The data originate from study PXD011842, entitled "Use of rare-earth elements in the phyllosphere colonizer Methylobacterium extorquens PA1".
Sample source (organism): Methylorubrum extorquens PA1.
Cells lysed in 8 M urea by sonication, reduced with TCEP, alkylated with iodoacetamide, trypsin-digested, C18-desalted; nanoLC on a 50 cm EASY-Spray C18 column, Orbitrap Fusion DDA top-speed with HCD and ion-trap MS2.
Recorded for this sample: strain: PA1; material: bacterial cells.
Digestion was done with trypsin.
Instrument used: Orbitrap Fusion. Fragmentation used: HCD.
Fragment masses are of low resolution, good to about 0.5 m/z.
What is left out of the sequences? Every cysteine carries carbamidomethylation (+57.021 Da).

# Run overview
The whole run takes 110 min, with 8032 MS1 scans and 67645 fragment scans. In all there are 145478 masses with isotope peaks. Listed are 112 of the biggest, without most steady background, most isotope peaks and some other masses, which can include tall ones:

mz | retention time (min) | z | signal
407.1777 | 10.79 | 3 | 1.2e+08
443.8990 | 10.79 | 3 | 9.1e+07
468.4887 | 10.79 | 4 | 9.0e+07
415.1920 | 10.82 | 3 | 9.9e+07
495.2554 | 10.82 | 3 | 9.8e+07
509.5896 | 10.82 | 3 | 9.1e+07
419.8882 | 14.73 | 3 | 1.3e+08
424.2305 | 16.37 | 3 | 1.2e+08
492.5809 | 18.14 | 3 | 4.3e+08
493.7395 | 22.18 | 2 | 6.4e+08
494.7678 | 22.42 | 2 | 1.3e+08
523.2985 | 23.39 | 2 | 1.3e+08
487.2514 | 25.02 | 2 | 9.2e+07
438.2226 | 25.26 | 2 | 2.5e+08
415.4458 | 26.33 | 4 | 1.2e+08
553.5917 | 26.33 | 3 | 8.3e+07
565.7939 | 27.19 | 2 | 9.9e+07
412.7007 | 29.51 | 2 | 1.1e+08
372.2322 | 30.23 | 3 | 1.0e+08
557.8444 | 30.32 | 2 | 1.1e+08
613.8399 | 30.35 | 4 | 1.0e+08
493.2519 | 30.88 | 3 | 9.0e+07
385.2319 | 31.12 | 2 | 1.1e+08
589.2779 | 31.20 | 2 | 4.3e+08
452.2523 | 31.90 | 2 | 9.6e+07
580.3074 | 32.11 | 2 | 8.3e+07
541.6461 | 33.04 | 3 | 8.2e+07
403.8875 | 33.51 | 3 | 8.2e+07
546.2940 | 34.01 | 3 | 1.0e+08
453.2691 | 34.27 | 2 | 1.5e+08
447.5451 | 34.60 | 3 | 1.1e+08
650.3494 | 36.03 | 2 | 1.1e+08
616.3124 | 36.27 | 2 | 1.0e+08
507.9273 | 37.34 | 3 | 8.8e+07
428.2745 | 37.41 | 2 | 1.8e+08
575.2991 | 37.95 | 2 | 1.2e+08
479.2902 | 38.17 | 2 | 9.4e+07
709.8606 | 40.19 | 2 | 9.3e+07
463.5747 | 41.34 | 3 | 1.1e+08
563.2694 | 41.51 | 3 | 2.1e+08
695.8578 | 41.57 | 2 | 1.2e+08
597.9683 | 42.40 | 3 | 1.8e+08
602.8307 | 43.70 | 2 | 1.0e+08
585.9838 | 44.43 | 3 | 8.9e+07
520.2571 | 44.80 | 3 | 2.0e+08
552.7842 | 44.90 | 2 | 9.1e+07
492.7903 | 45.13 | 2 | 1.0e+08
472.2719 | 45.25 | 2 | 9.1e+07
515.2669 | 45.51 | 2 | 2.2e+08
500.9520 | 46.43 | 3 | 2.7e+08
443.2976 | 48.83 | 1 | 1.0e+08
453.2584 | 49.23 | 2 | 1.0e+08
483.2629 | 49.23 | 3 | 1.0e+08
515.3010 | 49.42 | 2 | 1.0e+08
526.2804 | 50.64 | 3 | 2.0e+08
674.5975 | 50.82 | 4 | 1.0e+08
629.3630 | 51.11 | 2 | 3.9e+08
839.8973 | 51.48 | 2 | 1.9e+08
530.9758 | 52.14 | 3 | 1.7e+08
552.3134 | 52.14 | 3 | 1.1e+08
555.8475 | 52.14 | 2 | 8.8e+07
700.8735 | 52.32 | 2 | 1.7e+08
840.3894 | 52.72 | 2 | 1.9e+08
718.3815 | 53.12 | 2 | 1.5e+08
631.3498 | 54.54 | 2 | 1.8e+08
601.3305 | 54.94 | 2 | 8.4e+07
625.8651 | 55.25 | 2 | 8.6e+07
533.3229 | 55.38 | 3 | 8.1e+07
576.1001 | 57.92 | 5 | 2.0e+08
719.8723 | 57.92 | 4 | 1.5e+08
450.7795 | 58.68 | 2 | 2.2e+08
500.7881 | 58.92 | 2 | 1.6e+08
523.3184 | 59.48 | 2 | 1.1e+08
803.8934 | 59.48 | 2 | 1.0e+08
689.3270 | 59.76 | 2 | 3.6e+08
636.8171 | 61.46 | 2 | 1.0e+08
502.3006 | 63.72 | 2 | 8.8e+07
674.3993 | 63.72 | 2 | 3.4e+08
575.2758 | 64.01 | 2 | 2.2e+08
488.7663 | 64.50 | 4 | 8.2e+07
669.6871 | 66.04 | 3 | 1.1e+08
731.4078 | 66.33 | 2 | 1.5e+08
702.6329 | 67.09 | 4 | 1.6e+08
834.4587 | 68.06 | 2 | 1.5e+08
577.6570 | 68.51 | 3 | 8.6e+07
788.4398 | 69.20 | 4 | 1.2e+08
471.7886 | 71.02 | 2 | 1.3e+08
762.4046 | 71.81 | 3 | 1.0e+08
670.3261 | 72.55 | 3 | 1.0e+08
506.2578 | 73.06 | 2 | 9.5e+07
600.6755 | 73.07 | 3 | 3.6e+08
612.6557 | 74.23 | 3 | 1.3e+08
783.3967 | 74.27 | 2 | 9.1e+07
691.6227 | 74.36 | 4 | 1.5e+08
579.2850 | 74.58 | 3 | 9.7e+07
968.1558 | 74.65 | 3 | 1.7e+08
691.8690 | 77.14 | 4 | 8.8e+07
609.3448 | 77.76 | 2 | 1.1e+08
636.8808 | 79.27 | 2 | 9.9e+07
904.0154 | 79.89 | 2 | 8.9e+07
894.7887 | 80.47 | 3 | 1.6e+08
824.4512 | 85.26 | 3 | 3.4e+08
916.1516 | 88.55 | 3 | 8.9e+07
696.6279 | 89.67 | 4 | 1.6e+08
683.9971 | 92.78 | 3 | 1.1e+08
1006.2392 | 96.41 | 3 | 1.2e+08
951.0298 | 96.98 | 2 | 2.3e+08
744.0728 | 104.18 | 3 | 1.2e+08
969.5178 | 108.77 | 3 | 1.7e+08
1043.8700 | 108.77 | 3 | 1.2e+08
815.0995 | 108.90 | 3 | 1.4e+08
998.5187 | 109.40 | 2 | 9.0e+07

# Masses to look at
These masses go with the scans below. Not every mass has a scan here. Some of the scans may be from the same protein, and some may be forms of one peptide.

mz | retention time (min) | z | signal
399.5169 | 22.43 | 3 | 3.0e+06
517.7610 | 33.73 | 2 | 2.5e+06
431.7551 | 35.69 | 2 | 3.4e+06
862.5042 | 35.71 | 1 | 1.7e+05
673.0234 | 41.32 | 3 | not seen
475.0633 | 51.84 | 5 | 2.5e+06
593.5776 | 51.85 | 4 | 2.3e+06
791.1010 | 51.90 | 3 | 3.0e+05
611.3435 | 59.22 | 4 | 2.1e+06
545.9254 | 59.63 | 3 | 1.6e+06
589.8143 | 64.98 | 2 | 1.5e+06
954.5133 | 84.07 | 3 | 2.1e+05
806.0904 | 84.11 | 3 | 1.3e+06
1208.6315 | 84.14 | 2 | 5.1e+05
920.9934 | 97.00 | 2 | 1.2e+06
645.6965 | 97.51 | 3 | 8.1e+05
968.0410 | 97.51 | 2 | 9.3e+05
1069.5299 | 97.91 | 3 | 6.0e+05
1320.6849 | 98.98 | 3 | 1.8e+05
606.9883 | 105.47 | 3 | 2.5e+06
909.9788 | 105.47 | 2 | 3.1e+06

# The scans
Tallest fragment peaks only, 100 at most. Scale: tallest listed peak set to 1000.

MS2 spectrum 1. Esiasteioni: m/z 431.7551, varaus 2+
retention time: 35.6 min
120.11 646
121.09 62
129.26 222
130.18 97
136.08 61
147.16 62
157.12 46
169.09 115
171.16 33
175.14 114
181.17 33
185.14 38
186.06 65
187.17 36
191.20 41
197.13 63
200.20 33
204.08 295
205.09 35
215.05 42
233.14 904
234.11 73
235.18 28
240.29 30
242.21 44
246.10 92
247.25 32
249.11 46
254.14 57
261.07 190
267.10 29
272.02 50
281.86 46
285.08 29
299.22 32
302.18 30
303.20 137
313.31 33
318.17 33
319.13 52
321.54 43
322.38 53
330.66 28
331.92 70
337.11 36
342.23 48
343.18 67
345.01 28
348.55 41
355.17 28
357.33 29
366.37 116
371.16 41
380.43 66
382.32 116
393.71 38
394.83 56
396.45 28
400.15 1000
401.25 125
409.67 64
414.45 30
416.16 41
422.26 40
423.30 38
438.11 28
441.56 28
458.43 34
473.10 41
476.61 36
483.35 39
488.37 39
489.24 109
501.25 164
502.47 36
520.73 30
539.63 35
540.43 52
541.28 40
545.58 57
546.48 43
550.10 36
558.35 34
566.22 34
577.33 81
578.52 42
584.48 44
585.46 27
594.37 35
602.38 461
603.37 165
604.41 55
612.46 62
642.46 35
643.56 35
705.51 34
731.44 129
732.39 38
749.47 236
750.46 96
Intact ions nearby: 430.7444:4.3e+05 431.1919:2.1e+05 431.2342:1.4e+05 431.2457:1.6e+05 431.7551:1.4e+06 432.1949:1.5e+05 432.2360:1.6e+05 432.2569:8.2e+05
Annotated peaks:
120.11 immonium F
147.16 y1+
186.06 y2-H2O+
204.08 y2+
233.14 a2+
261.07 b2+
303.20 y3+
366.37 y7-H2O++
400.15 y4+
401.25 y4+ iso1
501.25 y5+
602.38 y6+
603.37 y6+ iso1
731.44 y7-H2O+
749.47 y7+
750.46 y7+ iso1
Likeliest peptide: IFTTPVGK
Conf.: 0.99
Protein: Parvulin-like PPIase (BK022_21035, A0A1S1NWS7, Methylorubrum extorquens)

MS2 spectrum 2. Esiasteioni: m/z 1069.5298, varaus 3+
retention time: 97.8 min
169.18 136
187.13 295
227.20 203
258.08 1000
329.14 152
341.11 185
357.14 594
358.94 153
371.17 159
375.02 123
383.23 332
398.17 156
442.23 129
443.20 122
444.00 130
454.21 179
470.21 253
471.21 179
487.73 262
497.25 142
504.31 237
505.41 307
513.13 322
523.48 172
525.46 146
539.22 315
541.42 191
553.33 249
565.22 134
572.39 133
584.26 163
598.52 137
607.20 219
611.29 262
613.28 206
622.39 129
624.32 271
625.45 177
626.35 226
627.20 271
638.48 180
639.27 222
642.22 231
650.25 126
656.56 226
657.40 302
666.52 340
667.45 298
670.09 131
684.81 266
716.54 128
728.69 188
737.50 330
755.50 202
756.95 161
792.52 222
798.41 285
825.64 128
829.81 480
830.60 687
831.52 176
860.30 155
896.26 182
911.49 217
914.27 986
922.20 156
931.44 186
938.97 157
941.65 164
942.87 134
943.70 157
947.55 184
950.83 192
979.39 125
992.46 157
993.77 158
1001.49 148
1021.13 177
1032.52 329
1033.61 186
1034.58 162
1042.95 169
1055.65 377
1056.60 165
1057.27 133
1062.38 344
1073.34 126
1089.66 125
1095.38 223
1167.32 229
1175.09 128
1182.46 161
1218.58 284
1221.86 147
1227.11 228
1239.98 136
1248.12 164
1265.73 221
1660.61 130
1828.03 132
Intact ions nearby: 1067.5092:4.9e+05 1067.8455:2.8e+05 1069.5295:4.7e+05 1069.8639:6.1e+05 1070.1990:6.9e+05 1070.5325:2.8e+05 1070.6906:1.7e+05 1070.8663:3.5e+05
Annotated peaks:
169.18 b2-H2O+
187.13 b2+
258.08 b3+
357.14 b4+
470.21 b5+
504.31 y4+
553.33 b6-H2O+
650.25 y5-NH3+
666.52 b7-H2O+
737.50 b8-H2O+
755.50 b8+
829.81 y14++
830.60 y6+
831.52 y6+ iso1
914.27 y16++
931.44 y7+
1032.52 y8+
1033.61 y8+ iso1
Likeliest peptide: DAAVLTLAPSAAGEIPAPTDEALTTYYENNK
Conf.: 0.99
Protein: Parvulin-like PPIase (BK022_21035, A0A1S1NWS7, Methylorubrum extorquens)

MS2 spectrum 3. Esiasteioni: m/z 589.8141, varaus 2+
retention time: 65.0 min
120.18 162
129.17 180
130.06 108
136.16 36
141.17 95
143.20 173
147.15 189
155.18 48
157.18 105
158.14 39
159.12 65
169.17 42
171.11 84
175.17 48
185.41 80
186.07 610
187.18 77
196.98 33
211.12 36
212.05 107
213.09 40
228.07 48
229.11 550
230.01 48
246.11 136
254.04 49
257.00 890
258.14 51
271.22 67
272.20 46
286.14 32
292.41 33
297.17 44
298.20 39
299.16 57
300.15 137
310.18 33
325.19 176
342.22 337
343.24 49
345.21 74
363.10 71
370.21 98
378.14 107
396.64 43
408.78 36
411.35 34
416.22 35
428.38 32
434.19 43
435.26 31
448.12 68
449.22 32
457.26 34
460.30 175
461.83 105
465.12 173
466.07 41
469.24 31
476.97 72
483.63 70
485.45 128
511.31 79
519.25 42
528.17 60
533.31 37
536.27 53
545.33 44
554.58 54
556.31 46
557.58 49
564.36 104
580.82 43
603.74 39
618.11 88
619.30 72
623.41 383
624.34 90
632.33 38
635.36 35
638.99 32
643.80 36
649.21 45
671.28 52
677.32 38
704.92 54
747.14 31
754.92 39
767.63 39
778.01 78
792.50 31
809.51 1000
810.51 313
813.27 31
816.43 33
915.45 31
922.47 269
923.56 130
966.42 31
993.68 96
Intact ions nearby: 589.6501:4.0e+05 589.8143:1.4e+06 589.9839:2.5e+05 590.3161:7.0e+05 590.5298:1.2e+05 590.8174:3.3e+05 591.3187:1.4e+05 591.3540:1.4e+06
Annotated peaks:
129.17 b2+ or y1-H2O+
136.16 immonium Y
147.15 y1+
159.12 immonium W
186.07 b3+
229.11 a4+ or y2-NH3+
246.11 y2+
257.00 b4+
345.21 y3+
370.21 b5+
460.30 y4+
461.83 y7++
556.31 b6+
623.41 y5+
624.34 y5+ iso1
809.51 y6+
810.51 y6+ iso1
816.43 b8-H2O+
915.45 b9-H2O+
922.47 y7+
923.56 y7+ iso1
993.68 y8+
Likeliest peptide: AGGAIWYDVVK
Conf.: 0.99
Protein: a variant or close relative of Parvulin-like PPIase (BK022_21035, A0A1S1NWS7, Methylorubrum extorquens)

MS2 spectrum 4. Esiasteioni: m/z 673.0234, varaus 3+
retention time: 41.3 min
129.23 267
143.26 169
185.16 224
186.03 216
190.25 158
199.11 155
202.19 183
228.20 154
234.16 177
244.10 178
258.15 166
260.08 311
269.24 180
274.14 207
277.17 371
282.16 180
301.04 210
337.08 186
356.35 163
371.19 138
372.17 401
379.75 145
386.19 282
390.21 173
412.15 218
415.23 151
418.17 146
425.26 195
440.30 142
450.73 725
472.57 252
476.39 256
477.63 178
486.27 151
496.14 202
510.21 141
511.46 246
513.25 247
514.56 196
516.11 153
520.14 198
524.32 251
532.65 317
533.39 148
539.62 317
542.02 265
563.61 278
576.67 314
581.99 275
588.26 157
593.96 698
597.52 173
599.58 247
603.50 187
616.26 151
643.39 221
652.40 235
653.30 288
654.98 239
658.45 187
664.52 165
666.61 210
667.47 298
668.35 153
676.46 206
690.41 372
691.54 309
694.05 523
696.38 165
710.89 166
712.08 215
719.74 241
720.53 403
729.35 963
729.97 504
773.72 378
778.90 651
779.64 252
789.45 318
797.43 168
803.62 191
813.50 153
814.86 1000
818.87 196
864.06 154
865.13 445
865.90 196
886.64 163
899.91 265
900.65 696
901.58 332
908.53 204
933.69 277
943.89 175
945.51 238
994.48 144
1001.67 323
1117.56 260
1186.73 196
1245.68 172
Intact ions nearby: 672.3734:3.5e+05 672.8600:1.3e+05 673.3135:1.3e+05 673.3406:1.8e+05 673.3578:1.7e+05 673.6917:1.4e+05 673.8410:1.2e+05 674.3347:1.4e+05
Annotated peaks:
202.19 b3+
274.14 y2+
390.21 b5+
532.65 y4+
593.96 y11++
603.50 y5+
643.39 y12++
664.52 b15++
667.47 parent-H2O+++
690.41 y6+
694.05 y13++
729.35 y14++
778.90 y15++
803.62 y7+
814.86 y16++
865.13 y17++
900.65 y8+
901.58 y8+ iso1
908.53 y18++
1001.67 y9+
1117.56 b13+
1186.73 y11+
Likeliest peptide: GGSSTAVATVGKTPISAEEVR
Conf.: 0.99
Protein: Parvulin-like PPIase (BK022_21035, A0A1S1NWS7, Methylorubrum extorquens)

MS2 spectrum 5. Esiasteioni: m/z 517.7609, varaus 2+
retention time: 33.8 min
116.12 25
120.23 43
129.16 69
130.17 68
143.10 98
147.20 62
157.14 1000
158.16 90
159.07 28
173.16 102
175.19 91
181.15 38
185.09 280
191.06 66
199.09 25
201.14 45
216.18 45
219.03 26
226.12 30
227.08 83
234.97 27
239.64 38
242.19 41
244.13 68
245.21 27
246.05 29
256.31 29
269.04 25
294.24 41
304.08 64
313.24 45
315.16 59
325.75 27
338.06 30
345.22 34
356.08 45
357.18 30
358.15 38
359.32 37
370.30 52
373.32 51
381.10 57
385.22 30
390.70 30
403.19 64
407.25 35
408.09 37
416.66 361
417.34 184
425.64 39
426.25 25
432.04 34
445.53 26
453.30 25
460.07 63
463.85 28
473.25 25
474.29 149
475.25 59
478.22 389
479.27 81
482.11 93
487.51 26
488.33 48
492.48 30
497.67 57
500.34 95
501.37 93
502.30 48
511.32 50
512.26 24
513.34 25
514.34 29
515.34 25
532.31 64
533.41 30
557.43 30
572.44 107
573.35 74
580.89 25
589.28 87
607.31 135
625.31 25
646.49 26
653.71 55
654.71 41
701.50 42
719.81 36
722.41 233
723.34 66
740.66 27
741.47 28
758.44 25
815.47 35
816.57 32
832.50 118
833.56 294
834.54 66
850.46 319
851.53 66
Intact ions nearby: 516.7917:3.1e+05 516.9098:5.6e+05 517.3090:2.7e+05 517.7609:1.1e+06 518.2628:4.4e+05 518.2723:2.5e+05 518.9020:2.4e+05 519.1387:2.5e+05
Annotated peaks:
147.20 y1+
157.14 a2+
185.09 b2+
294.24 y2+
313.24 b3+
416.66 y7-H2O++
478.22 y4+
479.27 y4+ iso1
482.11 y8++
589.28 y5-H2O+
607.31 y5+
722.41 y6+
850.46 y7+
851.53 y7+ iso1
Likeliest peptide: AIQDEPSFK
Conf.: 0.99
Protein: Parvulin-like PPIase (BK022_21035, A0A1S1NWS7, Methylorubrum extorquens)

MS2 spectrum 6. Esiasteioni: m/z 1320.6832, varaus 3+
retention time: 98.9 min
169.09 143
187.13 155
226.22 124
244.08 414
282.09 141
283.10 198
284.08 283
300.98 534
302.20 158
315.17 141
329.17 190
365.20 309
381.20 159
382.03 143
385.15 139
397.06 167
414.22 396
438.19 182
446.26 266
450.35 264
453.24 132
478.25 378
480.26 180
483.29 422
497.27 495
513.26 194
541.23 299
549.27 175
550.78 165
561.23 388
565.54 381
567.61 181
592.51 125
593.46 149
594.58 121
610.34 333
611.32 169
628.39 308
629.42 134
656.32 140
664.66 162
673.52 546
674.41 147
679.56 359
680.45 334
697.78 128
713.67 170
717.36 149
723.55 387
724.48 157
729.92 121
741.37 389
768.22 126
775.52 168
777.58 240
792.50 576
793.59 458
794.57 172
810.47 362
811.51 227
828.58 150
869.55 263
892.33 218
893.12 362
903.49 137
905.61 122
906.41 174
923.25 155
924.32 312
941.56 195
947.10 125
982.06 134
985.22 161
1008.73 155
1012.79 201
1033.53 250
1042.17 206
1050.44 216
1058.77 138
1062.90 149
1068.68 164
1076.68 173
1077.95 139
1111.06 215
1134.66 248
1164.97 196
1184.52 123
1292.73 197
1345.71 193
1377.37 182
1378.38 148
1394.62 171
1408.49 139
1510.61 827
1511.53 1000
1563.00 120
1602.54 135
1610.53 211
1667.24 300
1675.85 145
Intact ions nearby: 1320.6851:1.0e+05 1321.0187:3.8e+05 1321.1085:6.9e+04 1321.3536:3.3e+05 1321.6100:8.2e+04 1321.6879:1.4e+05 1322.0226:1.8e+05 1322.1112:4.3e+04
Annotated peaks:
244.08 b2+
283.10 b3-H2O+
284.08 b3-NH3+
300.98 b3+
397.06 b4-NH3+
414.22 b4+
446.26 y4-H2O+
497.27 b5-H2O+
561.23 y5+
610.34 b6-H2O+
628.39 b6+
629.42 b6+ iso1
656.32 y6-H2O+
673.52 y12++
729.92 y13++
741.37 b7+
775.52 y7+
810.47 b8-H2O+
811.51 b8-H2O+ iso1
828.58 b8+
941.56 b9+
1076.68 y21++
1345.71 y12+
1394.62 b14+
1510.61 y30++
1610.53 y32++
1667.24 y33++
1675.85 b17-H2O+
Likeliest peptide: DQGLTLLSIPAVDAQGNDPSGQPVAGIPDKETTLPAAFR
Conf.: 0.90
Protein: Parvulin-like PPIase (BK022_21035, A0A1S1NWS7, Methylorubrum extorquens)

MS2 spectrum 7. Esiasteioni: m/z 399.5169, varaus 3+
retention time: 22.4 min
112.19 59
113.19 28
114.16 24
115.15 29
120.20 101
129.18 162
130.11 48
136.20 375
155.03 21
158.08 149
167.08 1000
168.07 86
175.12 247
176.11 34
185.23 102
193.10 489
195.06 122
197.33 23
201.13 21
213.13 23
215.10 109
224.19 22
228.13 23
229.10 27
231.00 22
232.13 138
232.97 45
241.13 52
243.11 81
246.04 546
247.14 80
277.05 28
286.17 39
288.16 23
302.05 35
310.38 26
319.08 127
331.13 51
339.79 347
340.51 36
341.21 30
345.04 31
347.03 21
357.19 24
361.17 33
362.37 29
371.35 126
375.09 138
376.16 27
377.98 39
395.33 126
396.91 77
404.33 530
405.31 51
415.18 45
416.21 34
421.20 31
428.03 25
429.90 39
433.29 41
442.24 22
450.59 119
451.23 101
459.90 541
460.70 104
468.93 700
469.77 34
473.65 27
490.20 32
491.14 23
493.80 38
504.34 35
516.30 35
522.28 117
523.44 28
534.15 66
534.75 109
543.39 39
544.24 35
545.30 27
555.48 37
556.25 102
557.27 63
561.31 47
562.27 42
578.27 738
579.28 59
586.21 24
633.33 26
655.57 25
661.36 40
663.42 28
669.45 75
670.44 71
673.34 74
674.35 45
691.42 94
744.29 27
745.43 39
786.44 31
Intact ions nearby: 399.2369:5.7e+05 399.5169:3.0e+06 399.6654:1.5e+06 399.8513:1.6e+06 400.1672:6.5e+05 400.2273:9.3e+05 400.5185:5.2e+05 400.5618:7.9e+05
Annotated peaks: -
Likeliest peptide: no confident match

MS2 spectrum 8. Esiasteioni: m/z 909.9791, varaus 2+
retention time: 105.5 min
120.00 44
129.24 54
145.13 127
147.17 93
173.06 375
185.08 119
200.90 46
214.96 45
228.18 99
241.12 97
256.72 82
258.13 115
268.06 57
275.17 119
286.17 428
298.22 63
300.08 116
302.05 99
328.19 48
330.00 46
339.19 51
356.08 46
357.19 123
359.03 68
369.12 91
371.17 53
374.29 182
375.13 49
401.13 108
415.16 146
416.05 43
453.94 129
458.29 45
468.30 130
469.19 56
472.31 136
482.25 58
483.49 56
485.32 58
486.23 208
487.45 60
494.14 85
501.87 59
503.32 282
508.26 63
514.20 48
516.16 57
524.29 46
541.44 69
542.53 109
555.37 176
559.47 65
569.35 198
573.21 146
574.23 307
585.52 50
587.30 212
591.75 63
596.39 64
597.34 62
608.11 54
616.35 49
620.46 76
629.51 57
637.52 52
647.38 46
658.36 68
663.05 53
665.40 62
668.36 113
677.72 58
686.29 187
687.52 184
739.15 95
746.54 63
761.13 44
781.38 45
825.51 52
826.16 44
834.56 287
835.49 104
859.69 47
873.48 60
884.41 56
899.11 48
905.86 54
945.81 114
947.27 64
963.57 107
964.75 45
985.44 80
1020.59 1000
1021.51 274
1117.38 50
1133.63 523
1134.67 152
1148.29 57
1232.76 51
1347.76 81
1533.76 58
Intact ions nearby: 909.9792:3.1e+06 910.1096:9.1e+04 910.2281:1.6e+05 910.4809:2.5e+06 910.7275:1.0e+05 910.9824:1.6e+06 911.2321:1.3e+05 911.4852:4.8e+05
Annotated peaks:
120.00 immonium F
145.13 a2+
147.17 y1+
173.06 b2+
258.13 a3+ or y2-NH3+
275.17 y2+
286.17 b3+
339.19 b4-H2O+
357.19 b4+
374.29 y3+
375.13 y3+ iso1
472.31 b5+
482.25 y8++
485.32 y4-H2O+
486.23 y4-NH3+
503.32 y4+
569.35 b6-H2O+
574.23 y5+
587.30 b6+
658.36 a7+
668.36 b7-H2O+
686.29 b7+
781.38 b8-H2O+
834.56 y7+
835.49 y7+ iso1
963.57 y8+
964.75 y8+ iso1
985.44 b10+
1020.59 y9+
1021.51 y9+ iso1
1133.63 y10+
1134.67 y10+ iso1
1232.76 y11+
1347.76 y12+
1533.76 y14+
Likeliest peptide: TALADDVLGEFIAEVQK
Conf.: 0.99
Protein: Parvulin-like PPIase (BK022_21035, A0A1S1NWS7, Methylorubrum extorquens)

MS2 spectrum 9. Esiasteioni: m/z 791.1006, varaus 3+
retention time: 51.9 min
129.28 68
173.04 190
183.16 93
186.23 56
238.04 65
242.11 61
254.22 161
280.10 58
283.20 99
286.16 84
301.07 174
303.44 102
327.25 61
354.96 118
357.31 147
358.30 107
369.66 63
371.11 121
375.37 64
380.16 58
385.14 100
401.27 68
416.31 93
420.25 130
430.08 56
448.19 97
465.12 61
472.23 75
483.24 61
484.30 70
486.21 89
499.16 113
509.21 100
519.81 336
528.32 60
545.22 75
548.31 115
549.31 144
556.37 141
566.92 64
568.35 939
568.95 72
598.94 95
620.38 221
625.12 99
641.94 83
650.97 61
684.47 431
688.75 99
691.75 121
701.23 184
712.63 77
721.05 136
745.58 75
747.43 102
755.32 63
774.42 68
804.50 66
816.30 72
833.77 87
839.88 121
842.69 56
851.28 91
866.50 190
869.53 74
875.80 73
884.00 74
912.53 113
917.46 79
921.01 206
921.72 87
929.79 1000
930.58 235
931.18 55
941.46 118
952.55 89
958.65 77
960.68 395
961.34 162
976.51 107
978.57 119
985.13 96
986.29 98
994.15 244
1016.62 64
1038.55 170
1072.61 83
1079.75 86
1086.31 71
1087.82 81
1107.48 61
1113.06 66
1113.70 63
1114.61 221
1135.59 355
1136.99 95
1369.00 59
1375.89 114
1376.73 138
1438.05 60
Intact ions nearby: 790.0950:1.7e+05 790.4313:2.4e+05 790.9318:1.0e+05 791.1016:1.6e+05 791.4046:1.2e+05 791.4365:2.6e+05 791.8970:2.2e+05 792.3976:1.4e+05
Annotated peaks:
173.04 a2+
183.16 b2-H2O+
254.22 b3-H2O+
286.16 y2-NH3+
303.44 y2+
385.14 b4+
416.31 y3+
499.16 b10++
528.32 y4-NH3+
545.22 y4+
684.47 b19-H2O+++
688.75 y11++
869.53 y7-H2O+
929.79 y16++
978.57 b18++ or b10-H2O+
985.13 y17-H2O++
994.15 y17++
1016.62 y8+
1086.31 y19++
1113.06 b20++
1114.61 y9-NH3+
1136.99 y20++
1375.89 y11+
Likeliest peptide: VTAIEPGTVKPFDEVKDEIRK
Conf.: 0.99
Protein: Parvulin-like PPIase (BK022_21035, A0A1S1NWS7, Methylorubrum extorquens)

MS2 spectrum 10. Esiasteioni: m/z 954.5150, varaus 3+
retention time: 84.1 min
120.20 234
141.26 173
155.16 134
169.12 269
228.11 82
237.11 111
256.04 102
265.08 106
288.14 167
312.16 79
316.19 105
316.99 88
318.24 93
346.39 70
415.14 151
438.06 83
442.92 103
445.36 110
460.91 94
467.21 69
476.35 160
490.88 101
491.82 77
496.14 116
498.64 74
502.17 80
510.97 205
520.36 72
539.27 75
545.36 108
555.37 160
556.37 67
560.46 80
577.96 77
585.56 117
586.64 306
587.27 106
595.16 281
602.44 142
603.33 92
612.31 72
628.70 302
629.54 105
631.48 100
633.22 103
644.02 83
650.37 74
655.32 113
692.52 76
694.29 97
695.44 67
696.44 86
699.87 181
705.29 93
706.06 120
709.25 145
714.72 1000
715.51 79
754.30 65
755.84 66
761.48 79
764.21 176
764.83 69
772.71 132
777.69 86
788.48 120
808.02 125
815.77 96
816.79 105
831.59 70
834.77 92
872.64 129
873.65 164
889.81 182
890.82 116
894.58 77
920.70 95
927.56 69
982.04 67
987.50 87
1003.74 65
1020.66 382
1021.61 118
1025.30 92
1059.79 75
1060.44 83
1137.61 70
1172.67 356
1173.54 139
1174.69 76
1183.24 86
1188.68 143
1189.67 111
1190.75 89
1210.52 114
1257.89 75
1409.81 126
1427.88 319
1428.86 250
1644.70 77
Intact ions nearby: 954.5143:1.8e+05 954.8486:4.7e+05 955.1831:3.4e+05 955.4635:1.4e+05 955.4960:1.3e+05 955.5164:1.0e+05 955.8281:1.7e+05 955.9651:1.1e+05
Annotated peaks:
120.20 immonium F
288.14 y2+ or y5++
318.24 b3+
445.36 b9++
476.35 y4+
510.97 b10++
545.36 b5+
595.16 b12++
714.72 y14++
764.21 y15++
788.48 b8+
873.65 y8+
987.50 y19++
1003.74 b10-NH3+
1020.66 b10+
1021.61 b10+ iso1
1172.67 y11+
1173.54 y11+ iso1
1188.68 b12+
1189.67 b12+ iso1
1409.81 y14-H2O+
1427.88 y14+
1428.86 y14+ iso1
Likeliest peptide: AVFKVTAATMPAFVPGTPSDGQLVTSLR
Conf.: 0.99
Protein: Parvulin-like PPIase (BK022_21035, A0A1S1NWS7, Methylorubrum extorquens)

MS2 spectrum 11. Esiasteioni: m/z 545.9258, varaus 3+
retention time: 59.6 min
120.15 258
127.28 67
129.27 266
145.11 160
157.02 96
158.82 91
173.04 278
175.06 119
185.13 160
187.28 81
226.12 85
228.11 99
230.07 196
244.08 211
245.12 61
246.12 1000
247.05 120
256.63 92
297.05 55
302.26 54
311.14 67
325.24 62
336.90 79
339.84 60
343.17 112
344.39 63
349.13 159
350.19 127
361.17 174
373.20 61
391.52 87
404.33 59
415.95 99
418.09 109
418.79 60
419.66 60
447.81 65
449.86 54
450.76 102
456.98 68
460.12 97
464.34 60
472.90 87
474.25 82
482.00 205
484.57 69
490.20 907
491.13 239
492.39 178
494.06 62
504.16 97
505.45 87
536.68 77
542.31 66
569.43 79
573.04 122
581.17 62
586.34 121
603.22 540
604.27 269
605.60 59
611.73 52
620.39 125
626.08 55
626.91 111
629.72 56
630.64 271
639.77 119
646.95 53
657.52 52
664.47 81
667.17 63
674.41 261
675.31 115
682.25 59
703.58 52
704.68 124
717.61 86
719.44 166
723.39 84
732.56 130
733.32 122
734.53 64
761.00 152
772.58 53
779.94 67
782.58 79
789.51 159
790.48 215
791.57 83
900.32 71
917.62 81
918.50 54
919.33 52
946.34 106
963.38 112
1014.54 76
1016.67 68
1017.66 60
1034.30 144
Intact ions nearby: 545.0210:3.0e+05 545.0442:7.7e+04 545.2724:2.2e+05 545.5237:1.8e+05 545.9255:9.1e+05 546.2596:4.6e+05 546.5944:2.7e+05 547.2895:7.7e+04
Annotated peaks:
120.15 immonium F
145.11 a2+
173.04 b2+
175.06 y1+
228.11 y2-H2O+
230.07 b3+
246.12 y2+
343.17 y3-H2O+
349.13 a4+
361.17 y3+
472.90 b9-H2O++
482.00 b9++
490.20 y4+
491.13 y4+ iso1
573.04 y10++
603.22 y5+
604.27 y5+ iso1
620.39 b6+
630.64 y11++
674.41 y6+
675.31 y6+ iso1
719.44 b7+
732.56 y13++
761.00 y14++
789.51 y7+
Likeliest peptide: DGGFDKVQDAIEDAR
Conf.: 0.99
Protein: Parvulin-like PPIase (BK022_21035, A0A1S1NWS7, Methylorubrum extorquens)

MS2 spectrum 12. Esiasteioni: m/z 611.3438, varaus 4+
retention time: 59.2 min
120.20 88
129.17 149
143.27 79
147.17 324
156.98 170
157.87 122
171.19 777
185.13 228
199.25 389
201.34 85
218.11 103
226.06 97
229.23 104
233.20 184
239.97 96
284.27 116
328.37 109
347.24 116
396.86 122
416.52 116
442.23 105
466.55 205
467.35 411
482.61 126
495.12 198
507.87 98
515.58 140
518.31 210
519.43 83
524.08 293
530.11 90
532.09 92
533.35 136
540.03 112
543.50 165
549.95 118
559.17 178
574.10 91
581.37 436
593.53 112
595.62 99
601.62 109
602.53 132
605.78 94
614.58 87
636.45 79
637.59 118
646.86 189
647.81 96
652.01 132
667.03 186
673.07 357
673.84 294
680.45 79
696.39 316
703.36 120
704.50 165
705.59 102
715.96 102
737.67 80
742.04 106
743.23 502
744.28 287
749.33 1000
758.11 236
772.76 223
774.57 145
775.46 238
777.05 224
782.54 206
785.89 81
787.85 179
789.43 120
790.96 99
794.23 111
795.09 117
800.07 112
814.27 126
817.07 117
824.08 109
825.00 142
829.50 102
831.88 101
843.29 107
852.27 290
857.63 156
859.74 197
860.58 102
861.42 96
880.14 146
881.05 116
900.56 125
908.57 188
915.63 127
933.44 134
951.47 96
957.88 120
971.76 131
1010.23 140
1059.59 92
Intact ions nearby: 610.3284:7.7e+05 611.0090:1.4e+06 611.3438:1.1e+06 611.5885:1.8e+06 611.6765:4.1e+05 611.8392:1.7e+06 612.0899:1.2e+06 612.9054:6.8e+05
Annotated peaks: -
Likeliest peptide: none found

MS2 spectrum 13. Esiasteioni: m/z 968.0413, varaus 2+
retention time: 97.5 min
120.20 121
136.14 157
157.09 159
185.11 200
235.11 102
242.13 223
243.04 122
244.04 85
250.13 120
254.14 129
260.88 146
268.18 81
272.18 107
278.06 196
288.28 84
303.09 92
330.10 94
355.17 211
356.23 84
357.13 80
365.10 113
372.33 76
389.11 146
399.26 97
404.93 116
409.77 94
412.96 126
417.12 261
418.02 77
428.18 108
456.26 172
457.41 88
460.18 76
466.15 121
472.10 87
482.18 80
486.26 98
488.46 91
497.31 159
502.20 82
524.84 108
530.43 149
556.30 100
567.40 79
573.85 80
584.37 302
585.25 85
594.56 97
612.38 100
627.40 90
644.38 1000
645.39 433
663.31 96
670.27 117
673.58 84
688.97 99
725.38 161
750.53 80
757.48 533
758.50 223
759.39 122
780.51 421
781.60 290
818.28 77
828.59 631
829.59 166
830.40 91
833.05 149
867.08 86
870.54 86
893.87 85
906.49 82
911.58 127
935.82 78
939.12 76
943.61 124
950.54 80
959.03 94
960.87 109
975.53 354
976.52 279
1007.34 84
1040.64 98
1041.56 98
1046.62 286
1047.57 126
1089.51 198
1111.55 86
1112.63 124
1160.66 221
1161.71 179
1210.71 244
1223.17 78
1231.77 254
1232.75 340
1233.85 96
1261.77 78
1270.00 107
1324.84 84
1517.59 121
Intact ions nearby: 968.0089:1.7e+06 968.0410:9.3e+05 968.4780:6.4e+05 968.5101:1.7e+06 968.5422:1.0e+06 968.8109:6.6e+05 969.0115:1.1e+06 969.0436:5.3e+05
Annotated peaks:
157.09 y1-H2O+
242.13 b2+
288.28 y2+
355.17 b3+
556.30 y10++
567.40 y5-NH3+
584.37 y5+
585.25 y5+ iso1
612.38 b6+
725.38 b7+
780.51 y7+
911.58 y8+ or y17++
959.03 parent-H2O++
1040.64 y9+
1111.55 y10+
1210.71 y11+
Likeliest peptide: LQLADAIVAEMPVPQAIR
Conf.: 0.90
Protein: Parvulin-like PPIase (BK022_21035, A0A1S1NWS7, Methylorubrum extorquens)

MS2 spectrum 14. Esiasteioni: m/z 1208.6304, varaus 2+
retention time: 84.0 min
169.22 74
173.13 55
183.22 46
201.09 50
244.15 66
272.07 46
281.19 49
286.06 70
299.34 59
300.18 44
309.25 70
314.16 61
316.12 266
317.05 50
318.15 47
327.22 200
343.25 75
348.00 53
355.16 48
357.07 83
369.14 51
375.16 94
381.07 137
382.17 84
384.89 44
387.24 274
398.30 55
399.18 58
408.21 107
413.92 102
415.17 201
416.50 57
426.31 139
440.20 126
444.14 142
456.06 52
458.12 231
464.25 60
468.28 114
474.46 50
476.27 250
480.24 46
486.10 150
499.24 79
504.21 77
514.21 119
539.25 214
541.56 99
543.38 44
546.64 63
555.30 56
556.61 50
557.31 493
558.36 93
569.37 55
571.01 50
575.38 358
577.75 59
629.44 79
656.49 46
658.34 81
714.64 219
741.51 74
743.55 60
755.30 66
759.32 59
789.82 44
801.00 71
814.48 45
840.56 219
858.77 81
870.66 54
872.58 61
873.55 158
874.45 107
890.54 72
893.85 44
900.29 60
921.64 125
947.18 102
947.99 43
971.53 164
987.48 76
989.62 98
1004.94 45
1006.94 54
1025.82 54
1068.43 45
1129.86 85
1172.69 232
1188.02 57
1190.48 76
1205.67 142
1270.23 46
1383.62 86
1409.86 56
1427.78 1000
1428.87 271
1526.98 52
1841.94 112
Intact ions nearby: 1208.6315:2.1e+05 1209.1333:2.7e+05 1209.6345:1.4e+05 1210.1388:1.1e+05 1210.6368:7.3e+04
Compared with scan 10, the neutral mass is about 445.28 Da lighter. The peaks in common include scan 10's y4+, y8+, y11+, y14+ and y14++. Moved by the same mass: scan 10's b8+ to 343.25 (b4+ here), b12+ to 743.55 (b8+ here).
Annotated peaks:
173.13 a2+
183.22 b2-H2O+
201.09 b2+
244.15 a3+
272.07 b3+
343.25 b4+
375.16 y3+
426.31 b5-H2O+
444.14 b5+
476.27 y4+
557.31 b6-H2O+
575.38 y5+
714.64 y14++
743.55 b8+
872.58 b9-H2O+
873.55 y8+
874.45 y8+ iso1
890.54 b9+
921.64 y18++
971.53 b10-H2O+ or y9-NH3+
989.62 b10+
1172.69 y11+
1409.86 y14-H2O+
1427.78 y14+
1428.87 y14+ iso1
1526.98 y15+
1841.94 b19+ or y18+
Likeliest peptide: VTAATMPAFVPGTPSDGQLVTSLR
Conf.: 0.99
Protein: Parvulin-like PPIase (BK022_21035, A0A1S1NWS7, Methylorubrum extorquens)

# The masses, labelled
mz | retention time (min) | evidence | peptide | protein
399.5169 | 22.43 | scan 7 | unlabelled | -
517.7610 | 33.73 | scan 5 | AIQDEPSFK | Parvulin-like PPIase (A0A1S1NWS7)
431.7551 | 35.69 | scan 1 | IFTTPVGK | Parvulin-like PPIase (A0A1S1NWS7)
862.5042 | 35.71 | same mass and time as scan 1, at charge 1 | IFTTPVGK | Parvulin-like PPIase (A0A1S1NWS7)
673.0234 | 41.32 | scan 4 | GGSSTAVATVGKTPISAEEVR | Parvulin-like PPIase (A0A1S1NWS7)
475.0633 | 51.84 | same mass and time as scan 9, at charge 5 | VTAIEPGTVKPFDEVKDEIRK | Parvulin-like PPIase (A0A1S1NWS7)
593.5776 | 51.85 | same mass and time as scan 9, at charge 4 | VTAIEPGTVKPFDEVKDEIRK | Parvulin-like PPIase (A0A1S1NWS7)
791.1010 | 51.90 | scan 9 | VTAIEPGTVKPFDEVKDEIRK | Parvulin-like PPIase (A0A1S1NWS7)
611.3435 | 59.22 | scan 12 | unlabelled | -
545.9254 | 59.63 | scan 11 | DGGFDKVQDAIEDAR | Parvulin-like PPIase (A0A1S1NWS7)
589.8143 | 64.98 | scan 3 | AGGAIWYDVVK | a variant or close relative of Parvulin-like PPIase (A0A1S1NWS7)
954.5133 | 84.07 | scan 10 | AVFKVTAATMPAFVPGTPSDGQLVTSLR | Parvulin-like PPIase (A0A1S1NWS7)
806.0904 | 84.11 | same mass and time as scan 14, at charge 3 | VTAATMPAFVPGTPSDGQLVTSLR | Parvulin-like PPIase (A0A1S1NWS7)
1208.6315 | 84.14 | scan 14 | VTAATMPAFVPGTPSDGQLVTSLR | Parvulin-like PPIase (A0A1S1NWS7)
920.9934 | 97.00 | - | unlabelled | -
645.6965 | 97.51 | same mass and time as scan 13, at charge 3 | LQLADAIVAEMPVPQAIR | Parvulin-like PPIase (A0A1S1NWS7)
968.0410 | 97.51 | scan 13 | LQLADAIVAEMPVPQAIR | Parvulin-like PPIase (A0A1S1NWS7)
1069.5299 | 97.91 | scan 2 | DAAVLTLAPSAAGEIPAPTDEALTTYYENNK | Parvulin-like PPIase (A0A1S1NWS7)
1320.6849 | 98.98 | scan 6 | DQGLTLLSIPAVDAQGNDPSGQPVAGIPDKETTLPAAFR | Parvulin-like PPIase (A0A1S1NWS7)
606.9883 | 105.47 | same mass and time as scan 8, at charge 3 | TALADDVLGEFIAEVQK | Parvulin-like PPIase (A0A1S1NWS7)
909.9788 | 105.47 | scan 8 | TALADDVLGEFIAEVQK | Parvulin-like PPIase (A0A1S1NWS7)

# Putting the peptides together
- Scans 1, 2, 3, 4, 5, 6, 8, 9, 10, 11, 13 and 14: 12 peptides of Parvulin-like PPIase (BK022_21035, A0A1S1NWS7, Methylorubrum extorquens) or of its close relatives.